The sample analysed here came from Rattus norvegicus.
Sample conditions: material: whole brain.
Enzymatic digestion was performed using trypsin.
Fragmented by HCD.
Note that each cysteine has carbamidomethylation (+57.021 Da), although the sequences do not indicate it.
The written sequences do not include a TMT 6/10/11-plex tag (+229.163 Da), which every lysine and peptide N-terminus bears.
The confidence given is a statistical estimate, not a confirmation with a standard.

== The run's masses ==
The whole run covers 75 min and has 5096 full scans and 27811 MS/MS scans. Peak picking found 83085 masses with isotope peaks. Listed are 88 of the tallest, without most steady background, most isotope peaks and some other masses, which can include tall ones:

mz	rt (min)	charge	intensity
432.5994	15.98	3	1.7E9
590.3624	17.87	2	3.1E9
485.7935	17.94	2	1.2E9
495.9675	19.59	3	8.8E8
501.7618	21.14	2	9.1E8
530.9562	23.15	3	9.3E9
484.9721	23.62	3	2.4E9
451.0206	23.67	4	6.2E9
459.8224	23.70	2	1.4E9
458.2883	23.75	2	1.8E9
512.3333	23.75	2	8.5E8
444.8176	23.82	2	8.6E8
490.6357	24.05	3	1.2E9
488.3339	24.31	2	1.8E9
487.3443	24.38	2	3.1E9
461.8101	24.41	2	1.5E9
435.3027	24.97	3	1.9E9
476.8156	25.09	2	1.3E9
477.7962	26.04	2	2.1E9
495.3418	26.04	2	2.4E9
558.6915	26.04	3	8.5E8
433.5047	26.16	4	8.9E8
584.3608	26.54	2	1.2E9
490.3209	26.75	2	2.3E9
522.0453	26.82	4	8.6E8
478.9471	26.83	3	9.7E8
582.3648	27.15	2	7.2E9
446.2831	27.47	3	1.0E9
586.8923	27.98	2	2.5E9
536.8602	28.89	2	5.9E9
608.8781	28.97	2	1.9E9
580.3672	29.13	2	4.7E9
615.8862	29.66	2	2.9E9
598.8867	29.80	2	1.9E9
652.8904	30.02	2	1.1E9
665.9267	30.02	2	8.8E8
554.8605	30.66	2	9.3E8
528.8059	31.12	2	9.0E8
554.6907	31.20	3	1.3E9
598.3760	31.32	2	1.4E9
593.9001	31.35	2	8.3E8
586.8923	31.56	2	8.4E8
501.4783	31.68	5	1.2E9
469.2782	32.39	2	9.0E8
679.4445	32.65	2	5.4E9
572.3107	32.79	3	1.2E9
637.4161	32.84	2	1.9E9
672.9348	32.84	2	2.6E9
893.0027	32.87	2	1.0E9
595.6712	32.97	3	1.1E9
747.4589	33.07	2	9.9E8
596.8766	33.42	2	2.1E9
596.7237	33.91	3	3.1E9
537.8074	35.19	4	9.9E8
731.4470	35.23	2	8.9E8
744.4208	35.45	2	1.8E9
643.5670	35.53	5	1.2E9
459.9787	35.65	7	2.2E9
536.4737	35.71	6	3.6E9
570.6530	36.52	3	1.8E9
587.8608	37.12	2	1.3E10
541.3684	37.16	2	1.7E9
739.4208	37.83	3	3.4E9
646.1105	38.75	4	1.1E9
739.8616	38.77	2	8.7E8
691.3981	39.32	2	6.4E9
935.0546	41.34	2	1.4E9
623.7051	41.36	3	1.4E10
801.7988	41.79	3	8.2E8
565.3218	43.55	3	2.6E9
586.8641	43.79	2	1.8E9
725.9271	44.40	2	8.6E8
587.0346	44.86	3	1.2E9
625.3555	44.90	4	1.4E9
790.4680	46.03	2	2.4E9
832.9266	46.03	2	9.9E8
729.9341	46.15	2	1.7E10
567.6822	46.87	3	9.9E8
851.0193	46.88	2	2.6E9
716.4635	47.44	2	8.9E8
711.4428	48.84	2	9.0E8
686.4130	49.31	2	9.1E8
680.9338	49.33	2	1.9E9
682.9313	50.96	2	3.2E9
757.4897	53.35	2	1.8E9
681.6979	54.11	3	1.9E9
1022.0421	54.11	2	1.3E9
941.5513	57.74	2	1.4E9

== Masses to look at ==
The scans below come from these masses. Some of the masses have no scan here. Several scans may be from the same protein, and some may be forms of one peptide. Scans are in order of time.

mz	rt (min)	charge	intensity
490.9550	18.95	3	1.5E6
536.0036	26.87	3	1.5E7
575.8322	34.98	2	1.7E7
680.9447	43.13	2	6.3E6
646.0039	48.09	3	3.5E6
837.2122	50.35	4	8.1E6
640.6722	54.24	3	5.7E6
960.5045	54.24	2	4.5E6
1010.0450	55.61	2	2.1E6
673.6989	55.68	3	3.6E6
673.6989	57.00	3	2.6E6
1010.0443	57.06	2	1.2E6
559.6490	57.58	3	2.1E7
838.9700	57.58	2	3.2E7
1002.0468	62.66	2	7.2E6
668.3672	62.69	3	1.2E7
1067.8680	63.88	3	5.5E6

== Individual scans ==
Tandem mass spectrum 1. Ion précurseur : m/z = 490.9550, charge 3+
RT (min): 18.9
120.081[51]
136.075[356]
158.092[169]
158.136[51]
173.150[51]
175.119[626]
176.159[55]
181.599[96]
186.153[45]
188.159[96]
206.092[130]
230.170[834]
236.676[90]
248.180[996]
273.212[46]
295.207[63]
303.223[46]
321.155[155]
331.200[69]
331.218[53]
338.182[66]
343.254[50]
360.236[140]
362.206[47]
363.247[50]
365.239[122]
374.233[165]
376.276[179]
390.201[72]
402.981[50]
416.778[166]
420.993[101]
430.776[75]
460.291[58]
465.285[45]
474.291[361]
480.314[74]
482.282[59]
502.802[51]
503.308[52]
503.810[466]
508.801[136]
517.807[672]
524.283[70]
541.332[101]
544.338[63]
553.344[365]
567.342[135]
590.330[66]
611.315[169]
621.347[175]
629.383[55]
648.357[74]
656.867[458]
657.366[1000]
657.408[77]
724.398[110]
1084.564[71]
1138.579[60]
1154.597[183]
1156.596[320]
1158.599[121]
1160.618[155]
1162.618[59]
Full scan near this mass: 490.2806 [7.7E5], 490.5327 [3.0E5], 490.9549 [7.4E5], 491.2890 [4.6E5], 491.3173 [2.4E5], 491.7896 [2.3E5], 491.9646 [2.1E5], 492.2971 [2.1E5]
Sequence: CKISSVYR
Match confidence: 0.99
Close rivals: none in contention
Fragment matches:
230.17 → whole tag
517.81 → b5++
175.12 → y1
474.29 → b4++
136.08 → imm Y
158.09 → y1-NH3
611.32 → y5
374.23 → b2++
321.16 → y2-NH3
508.80 → b5-H2O++
567.34 → b6++
724.40 → y6
541.33 → y7++
430.78 → b3++
390.20 → b1
524.28 → y4
338.18 → y2
362.21 → a1
465.29 → b4-H2O++

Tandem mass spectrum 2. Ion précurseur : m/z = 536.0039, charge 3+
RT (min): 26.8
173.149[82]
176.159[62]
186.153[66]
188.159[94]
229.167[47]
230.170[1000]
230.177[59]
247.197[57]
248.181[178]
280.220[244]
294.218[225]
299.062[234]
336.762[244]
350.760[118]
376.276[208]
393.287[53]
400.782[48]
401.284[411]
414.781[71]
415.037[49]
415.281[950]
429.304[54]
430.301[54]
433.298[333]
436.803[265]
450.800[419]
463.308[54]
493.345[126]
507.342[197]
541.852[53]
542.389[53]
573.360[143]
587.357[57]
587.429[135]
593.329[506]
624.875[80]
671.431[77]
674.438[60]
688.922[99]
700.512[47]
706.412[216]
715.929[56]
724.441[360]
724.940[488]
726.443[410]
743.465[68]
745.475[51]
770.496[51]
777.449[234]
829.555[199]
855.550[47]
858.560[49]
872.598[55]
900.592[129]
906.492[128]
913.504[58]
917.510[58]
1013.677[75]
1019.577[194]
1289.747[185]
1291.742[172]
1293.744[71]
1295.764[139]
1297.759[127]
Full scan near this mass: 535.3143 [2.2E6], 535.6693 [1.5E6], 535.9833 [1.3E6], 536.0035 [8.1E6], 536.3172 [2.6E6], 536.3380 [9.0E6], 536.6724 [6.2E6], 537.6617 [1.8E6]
Sequence: KLEALCGK
Match confidence: 0.99
Close rivals: none in contention
Fragment matches:
230.17 → whole tag
415.28 → b3++
593.33 → y3
450.80 → b4++
433.30 → y2
777.45 → y5
294.22 → b1++
706.41 → y4
376.28 → y1
829.56 → b3
507.34 → b5++
1019.58 → y7
587.43 → b1
900.59 → b4
906.49 → y6
350.76 → b2++
1013.68 → b5
587.36 → b6++
872.60 → a4
700.51 → b2

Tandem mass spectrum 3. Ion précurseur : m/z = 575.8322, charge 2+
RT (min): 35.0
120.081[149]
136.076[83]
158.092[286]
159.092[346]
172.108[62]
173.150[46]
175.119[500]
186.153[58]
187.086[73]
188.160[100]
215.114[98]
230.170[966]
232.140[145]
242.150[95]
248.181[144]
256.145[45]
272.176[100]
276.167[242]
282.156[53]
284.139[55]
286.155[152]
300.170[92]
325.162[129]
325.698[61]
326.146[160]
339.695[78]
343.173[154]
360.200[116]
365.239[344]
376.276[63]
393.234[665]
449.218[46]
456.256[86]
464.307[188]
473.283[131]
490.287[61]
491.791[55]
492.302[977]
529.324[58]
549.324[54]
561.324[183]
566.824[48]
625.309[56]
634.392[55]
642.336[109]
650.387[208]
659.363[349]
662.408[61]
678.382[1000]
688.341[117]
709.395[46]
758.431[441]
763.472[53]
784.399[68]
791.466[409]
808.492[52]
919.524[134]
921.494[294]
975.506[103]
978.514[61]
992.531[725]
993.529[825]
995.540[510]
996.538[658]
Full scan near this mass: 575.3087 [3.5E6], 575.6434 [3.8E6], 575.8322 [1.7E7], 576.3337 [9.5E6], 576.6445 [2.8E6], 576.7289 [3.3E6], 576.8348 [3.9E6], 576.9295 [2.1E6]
Sequence: YVWLQGR
Match confidence: 0.99
Close rivals: none in contention
Fragment matches:
678.38 → b3
492.30 → b2
230.17 → whole tag
393.23 → b1
175.12 → y1
758.43 → y6
791.47 → b4
659.36 → y5
159.09 → imm W
365.24 → a1
158.09 → y1-NH3
650.39 → a3
464.31 → a2
343.17 → y3-NH3
286.16 → int. VW
232.14 → y2
919.52 → b5
473.28 → y4
360.20 → y3
642.34 → y5-NH3
272.18 → int. WL-CO
215.11 → y2-NH3
242.15 → int. LQ
300.17 → int. WL
456.26 → y4-NH3
136.08 → imm Y
763.47 → a4
566.82 → parent-H2O++

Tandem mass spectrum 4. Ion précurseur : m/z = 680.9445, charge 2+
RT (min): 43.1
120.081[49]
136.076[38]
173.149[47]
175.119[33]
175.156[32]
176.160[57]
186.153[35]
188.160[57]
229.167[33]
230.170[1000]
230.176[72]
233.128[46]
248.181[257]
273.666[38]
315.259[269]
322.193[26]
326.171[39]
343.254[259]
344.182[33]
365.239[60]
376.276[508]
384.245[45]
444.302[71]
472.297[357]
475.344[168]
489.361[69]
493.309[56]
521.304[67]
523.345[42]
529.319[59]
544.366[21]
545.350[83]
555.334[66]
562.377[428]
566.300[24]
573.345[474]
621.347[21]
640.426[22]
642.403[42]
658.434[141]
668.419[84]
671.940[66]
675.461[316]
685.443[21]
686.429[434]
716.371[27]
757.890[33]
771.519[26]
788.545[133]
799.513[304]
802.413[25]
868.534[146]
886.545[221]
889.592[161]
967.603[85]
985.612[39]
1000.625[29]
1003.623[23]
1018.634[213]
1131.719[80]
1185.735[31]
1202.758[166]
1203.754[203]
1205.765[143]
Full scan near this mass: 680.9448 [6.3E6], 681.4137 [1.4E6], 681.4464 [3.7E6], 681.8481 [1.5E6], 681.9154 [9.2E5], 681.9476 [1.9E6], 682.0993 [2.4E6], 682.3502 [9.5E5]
Sequence: IETIISVK
Match confidence: 0.99
Close rivals: none in contention
Fragment matches:
230.17 → whole tag
376.28 → y1
573.35 → b3
686.43 → b4
562.38 → y3
472.30 → b2
675.46 → y4
799.51 → b5
315.26 → a1
343.25 → b1
886.55 → b6
1018.63 → y7
475.34 → y2
889.59 → y6
868.53 → b6-H2O
658.43 → y4-NH3
788.55 → y5
967.60 → b7-H2O
668.42 → b4-H2O
545.35 → a3
444.30 → a2
555.33 → b3-H2O
671.94 → parent-H2O++
326.17 → int. ETI-H2O
985.61 → b7
344.18 → int. ETI
1000.63 → y7-H2O
771.52 → y5-NH3
544.37 → y3-H2O

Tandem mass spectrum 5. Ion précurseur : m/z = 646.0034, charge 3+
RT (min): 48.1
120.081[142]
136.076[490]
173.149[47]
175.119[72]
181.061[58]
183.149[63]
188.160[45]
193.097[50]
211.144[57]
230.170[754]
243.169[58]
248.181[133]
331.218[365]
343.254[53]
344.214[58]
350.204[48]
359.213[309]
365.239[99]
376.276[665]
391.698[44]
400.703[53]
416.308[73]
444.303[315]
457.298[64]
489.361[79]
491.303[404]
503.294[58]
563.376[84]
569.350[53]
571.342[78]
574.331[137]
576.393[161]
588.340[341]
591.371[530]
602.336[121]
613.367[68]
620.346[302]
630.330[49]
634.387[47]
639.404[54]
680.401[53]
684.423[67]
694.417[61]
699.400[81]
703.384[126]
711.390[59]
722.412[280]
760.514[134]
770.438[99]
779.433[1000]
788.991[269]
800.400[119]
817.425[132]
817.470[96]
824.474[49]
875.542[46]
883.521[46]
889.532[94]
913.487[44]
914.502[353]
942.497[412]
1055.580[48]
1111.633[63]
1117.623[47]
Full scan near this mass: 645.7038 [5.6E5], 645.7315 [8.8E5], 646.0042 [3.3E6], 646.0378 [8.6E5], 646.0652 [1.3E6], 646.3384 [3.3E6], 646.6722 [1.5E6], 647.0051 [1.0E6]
Sequence: TIFMGYLNM[Oxidation]EDK
Match confidence: 0.99
Close rivals: none in contention
Fragment matches:
779.43 → b5
230.17 → whole tag
376.28 → y1
591.37 → b3
136.08 → imm Y
942.50 → b6
491.30 → y2
331.22 → b1
914.50 → a6
444.30 → b2
620.35 → y3
722.41 → b4
120.08 → imm F
817.43 → y5-CH4SO
703.38 → y4-CH4SO
602.34 → y3-H2O
563.38 → a3
416.31 → a2
694.42 → a4
1055.58 → b7
Further peaks fit a co-eluting peptide: NLNQALLDLHALGSAR/3 at m/z 645.70, with y1 175.12, b2 457.30, y5 503.29, b3 571.34, y6 574.33, b4 699.40, y7 711.39, b5 770.44, y8 824.47, b6 883.52, b8 1111.63

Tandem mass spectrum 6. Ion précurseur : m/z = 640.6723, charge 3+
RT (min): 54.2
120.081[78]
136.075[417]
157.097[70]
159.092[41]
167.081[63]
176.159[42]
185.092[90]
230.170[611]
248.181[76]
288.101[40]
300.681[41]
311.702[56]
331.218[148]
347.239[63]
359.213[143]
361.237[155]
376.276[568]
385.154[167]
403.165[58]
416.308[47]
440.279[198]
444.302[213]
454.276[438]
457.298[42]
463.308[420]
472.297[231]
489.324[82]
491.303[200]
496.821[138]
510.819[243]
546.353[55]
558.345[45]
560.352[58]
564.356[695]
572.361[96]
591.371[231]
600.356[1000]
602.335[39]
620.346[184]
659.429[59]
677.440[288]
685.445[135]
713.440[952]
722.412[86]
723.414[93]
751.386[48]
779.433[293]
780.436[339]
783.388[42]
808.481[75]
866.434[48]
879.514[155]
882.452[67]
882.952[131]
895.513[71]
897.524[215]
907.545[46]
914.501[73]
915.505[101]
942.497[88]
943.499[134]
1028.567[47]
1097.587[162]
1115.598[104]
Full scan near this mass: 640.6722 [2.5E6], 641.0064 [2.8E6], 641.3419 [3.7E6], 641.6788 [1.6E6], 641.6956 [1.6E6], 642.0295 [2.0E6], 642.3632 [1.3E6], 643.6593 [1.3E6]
Compared with scan 5, the neutral mass is about 15.99 Da lighter. Shared peaks include scan 5's b2, b3, b4, b5, b6, y1, y2 and y3.
Sequence: TIFMGYLNMEDK
Match confidence: 0.99
Close rivals: none in contention
Fragment matches:
230.17 → whole tag
376.28 → y1
136.08 → imm Y
779.43 → b5
591.37 → b3
444.30 → b2
491.30 → y2
620.35 → y3
331.22 → b1
942.50 → b6
722.41 → b4
120.08 → imm F
914.50 → a6
751.39 → y4
416.31 → a2
602.34 → y3-H2O

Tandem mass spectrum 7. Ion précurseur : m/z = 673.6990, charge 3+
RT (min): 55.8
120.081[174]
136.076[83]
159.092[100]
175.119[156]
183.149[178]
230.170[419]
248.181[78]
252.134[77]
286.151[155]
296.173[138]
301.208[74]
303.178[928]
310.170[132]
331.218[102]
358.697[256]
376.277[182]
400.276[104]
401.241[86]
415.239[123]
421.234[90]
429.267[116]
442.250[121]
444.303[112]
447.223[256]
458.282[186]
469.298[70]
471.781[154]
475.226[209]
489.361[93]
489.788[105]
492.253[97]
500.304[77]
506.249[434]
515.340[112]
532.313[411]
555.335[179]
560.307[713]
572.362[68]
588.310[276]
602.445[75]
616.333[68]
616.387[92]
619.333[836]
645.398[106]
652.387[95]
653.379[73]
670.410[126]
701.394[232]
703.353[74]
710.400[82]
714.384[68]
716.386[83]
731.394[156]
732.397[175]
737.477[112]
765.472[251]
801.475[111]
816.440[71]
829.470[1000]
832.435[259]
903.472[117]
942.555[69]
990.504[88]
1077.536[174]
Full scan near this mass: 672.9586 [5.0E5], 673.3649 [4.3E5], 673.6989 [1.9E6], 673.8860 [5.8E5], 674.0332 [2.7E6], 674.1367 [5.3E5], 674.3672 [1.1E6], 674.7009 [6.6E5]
Sequence: M[Oxidation]ELPIISSAMLIGDQR
Match confidence: 0.99
Close rivals: none in contention
Fragment matches:
829.47 → b5
303.18 → y2
619.33 → b3
506.25 → b2
230.17 → whole tag
588.31 → y5
832.44 → y7
765.47 → b5-CH4SO
701.39 → y6
475.23 → y4
555.34 → b3-CH4SO
1077.54 → y10
175.12 → y1
286.15 → y2-NH3
415.24 → int. MLIG
442.25 → b2-CH4SO
903.47 → y8
801.48 → a5
652.39 → b4-CH4SO
990.50 → y9
401.24 → int. IISS
716.39 → b4
942.56 → b6

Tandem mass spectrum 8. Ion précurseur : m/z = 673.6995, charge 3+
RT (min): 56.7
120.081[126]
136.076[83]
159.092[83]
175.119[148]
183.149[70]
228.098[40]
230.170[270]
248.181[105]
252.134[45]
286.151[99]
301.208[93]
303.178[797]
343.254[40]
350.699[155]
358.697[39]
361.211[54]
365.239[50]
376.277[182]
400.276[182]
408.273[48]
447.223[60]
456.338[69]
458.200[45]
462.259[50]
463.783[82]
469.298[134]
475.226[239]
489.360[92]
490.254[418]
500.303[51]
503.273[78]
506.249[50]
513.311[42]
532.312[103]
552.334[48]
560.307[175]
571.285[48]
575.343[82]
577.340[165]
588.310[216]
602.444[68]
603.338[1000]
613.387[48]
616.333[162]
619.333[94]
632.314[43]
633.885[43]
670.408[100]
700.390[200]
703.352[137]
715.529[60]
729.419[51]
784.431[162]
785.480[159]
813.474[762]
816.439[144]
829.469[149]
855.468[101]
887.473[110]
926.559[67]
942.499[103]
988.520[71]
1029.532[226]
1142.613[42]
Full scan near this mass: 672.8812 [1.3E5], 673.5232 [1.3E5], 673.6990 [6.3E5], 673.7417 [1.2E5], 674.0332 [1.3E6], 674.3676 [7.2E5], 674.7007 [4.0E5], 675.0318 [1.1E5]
Same precursor as scan 7. A modification may sit on another residue here, which would move the fragments between the two sites. Shared peaks include scan 7's y1, y2, y4 and y5.
Sequence: MELPIISSAM[Oxidation]LIGDQR
Match confidence: 0.99
Close rivals: none in contention
Fragment matches:
603.34 → b3
303.18 → y2
813.47 → b5
490.25 → b2
230.17 → whole tag
475.23 → y4
1029.53 → y10-CH4SO
588.31 → y5
700.39 → b4
784.43 → y7-CH4SO
785.48 → a5
175.12 → y1
942.50 → y9-CH4SO
855.47 → y8-CH4SO
286.15 → y2-NH3
575.34 → a3
926.56 → b6
361.21 → b1
462.26 → a2
571.29 → y5-NH3
458.20 → y4-NH3
1142.61 → y11-CH4SO

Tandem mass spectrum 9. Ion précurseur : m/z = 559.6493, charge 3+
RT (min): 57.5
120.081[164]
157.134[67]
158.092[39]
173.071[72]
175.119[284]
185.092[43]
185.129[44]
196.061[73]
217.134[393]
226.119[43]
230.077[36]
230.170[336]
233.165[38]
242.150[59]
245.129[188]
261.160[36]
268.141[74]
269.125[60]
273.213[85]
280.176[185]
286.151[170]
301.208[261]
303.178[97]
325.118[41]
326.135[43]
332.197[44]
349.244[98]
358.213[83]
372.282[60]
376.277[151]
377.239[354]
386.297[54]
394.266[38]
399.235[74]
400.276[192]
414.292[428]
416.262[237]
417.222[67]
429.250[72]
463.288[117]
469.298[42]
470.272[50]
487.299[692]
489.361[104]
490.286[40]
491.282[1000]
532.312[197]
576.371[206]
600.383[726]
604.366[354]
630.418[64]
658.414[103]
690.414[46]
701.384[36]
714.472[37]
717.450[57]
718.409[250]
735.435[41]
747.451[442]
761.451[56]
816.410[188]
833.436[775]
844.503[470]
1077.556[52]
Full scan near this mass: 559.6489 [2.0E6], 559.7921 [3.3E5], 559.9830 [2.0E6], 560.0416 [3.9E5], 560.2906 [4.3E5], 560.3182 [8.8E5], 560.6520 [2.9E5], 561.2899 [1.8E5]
Sequence: FNLNDPFLALQR
Match confidence: 0.99
Close rivals: none in contention
Fragment matches:
491.28 → b2
833.44 → b5
600.38 → y5
487.30 → y4
844.50 → y7
747.45 → y6
217.13 → int. PF-CO
377.24 → b1
604.37 → b3
230.17 → whole tag
175.12 → y1
718.41 → b4
416.26 → y3
576.37 → a3
816.41 → b5-NH3
245.13 → int. PF
286.15 → y2-NH3
120.08 → imm F
463.29 → a2
349.24 → a1
303.18 → y2
358.21 → int. PFL
399.24 → y3-NH3
429.25 → int. PFLA
157.13 → int. LA-CO
242.15 → int. LQ
1077.56 → b7
470.27 → y4-NH3
690.41 → a4
185.13 → int. LA
332.20 → int. FLA
158.09 → y1-NH3
233.17 → int. FL-CO
701.38 → b4-NH3
261.16 → int. FL
230.08 → int. ND

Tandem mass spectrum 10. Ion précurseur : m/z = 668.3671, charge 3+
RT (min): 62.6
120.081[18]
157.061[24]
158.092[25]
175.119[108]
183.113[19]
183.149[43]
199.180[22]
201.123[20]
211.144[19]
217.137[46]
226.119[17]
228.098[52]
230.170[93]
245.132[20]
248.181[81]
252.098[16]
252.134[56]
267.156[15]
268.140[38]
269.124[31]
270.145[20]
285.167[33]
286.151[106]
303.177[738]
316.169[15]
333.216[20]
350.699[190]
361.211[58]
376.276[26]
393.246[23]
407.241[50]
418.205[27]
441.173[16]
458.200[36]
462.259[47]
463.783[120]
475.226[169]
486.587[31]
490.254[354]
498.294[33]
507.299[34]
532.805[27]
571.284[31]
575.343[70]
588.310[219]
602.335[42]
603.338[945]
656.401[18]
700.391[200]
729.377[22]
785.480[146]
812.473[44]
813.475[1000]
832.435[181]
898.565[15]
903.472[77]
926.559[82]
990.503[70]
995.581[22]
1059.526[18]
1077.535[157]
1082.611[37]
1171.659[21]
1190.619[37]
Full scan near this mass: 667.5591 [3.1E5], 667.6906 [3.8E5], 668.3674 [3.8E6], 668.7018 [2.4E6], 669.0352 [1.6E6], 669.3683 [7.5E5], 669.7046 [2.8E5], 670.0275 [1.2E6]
Relative to scan 7, the neutral mass is about 16.00 Da lighter. The peaks in common include scan 7's y1, y2, y4, y5, y7, y8, y9 and y10. Shifted by that mass: scan 7's b2 to 490.25, b3 to 603.34, b4 to 700.39, b5 to 813.48, b6 to 926.56.
Sequence: MELPIISSAMLIGDQR
Match confidence: 0.99
Close rivals: none in contention
Fragment matches:
813.48 → b5
603.34 → b3
303.18 → y2
490.25 → b2
588.31 → y5
700.39 → b4
832.44 → y7
475.23 → y4
1077.54 → y10
785.48 → a5
175.12 → y1
286.15 → y2-NH3
230.17 → whole tag
926.56 → b6
903.47 → y8
990.50 → y9
575.34 → a3
361.21 → b1
462.26 → a2
217.14 → int. ML-CO
183.15 → int. LP-CO
1190.62 → y11
1082.61 → b8-H2O
458.20 → y4-NH3
285.17 → y2-H2O
498.29 → int. PIISS
571.28 → y5-NH3
418.21 → y3
158.09 → y1-NH3
995.58 → b7-H2O
1171.66 → b9
245.13 → int. ML
333.22 → a1
201.12 → int. IS
211.14 → int. LP
183.11 → int. IS-H2O
1059.53 → y10-H2O
898.57 → a6
316.17 → int. AML

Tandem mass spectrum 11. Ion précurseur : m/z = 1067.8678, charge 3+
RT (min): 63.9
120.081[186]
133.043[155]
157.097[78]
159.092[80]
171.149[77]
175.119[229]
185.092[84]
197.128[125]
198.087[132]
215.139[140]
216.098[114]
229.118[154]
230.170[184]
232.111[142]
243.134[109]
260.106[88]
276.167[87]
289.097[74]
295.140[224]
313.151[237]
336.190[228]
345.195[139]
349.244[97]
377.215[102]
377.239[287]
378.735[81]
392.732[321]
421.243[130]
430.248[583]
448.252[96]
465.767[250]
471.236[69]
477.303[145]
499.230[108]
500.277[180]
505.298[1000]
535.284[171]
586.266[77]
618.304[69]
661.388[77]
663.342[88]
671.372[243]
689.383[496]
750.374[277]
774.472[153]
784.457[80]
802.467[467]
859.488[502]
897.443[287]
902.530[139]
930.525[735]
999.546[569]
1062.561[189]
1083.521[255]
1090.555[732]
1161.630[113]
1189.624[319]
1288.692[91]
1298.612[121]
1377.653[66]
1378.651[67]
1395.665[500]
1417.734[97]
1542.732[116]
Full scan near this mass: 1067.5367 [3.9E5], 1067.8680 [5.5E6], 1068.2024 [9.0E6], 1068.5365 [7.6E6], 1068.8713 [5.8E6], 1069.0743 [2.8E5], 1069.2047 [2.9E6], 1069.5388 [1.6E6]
Sequence: FQPSLGACVVELEFPSQWFSQSATTR
Match confidence: 0.99
Close rivals: none in contention
Fragment matches:
505.30 → b2
930.53 → b7
1090.56 → b8
859.49 → b6
1395.67 → y12
689.38 → b4
802.47 → b5
1189.62 → b9
897.44 → y8
377.24 → b1
750.37 → y7
1083.52 → y9
671.37 → b4-H2O
313.15 → int. QPS
175.12 → y1
295.14 → int. QPS-H2O
1062.56 → a8
120.08 → imm F
230.17 → whole tag
535.28 → y5
133.04 → imm C(cam)
229.12 → int. VE
774.47 → a5
477.30 → a2
232.11 → int. CV-CO
215.14 → int. EL-CO
902.53 → a7
198.09 → int. SQ-H2O
1298.61 → y11
1542.73 → y13
216.10 → int. SQ
1161.63 → a9
243.13 → int. EL
499.23 → int. PSQW
377.22 → y3
1417.73 → b11
349.24 → a1
448.25 → y4
1288.69 → b10
260.11 → int. CV
663.34 → y6
276.17 → y2
185.09 → int. PS
784.46 → b5-H2O
159.09 → imm W
157.10 → int. PS-CO
586.27 → int. PSLGAC
661.39 → a4
289.10 → int. GAC
1378.65 → y12-H2O 13C
1377.65 → y12-H2O

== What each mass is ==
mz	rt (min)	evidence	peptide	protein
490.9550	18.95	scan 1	CKISSVYR	Add2
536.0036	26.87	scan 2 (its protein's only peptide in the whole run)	KLEALCGK	Rcbtb1 (rests on one peptide)
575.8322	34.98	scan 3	YVWLQGR	Renbp
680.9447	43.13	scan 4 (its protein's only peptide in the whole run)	IETIISVK	Tspan2 (rests on one peptide)
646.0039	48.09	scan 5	TIFMGYLNM[Oxidation]EDK	Acsbg1
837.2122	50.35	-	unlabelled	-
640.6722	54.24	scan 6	TIFMGYLNMEDK	Acsbg1
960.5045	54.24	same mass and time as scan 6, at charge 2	TIFMGYLNMEDK	Acsbg1
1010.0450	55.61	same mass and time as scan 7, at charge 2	M[Oxidation]ELPIISSAMLIGDQR	Acsbg1
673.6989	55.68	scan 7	M[Oxidation]ELPIISSAMLIGDQR	Acsbg1
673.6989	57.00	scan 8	MELPIISSAM[Oxidation]LIGDQR	Acsbg1
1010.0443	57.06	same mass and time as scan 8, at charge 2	MELPIISSAM[Oxidation]LIGDQR	Acsbg1
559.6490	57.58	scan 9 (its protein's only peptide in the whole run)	FNLNDPFLALQR	Cttnbp2 (rests on one peptide)
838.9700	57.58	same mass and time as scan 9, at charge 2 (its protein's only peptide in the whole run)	FNLNDPFLALQR	Cttnbp2 (rests on one peptide)
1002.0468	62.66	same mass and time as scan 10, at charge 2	MELPIISSAMLIGDQR	Acsbg1
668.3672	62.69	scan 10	MELPIISSAMLIGDQR	Acsbg1
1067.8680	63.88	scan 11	FQPSLGACVVELEFPSQWFSQSATTR	RCG47487, isoform CRA_a (A6I063)

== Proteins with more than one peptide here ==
- Scans 5, 6, 7, 8 and 10: 2 peptides of Long-chain-fatty-acid--CoA ligase ACSBG1 (Acsbg1, Q924N5). These scans cover residues 521-532 and 586-601 of its 721 residues.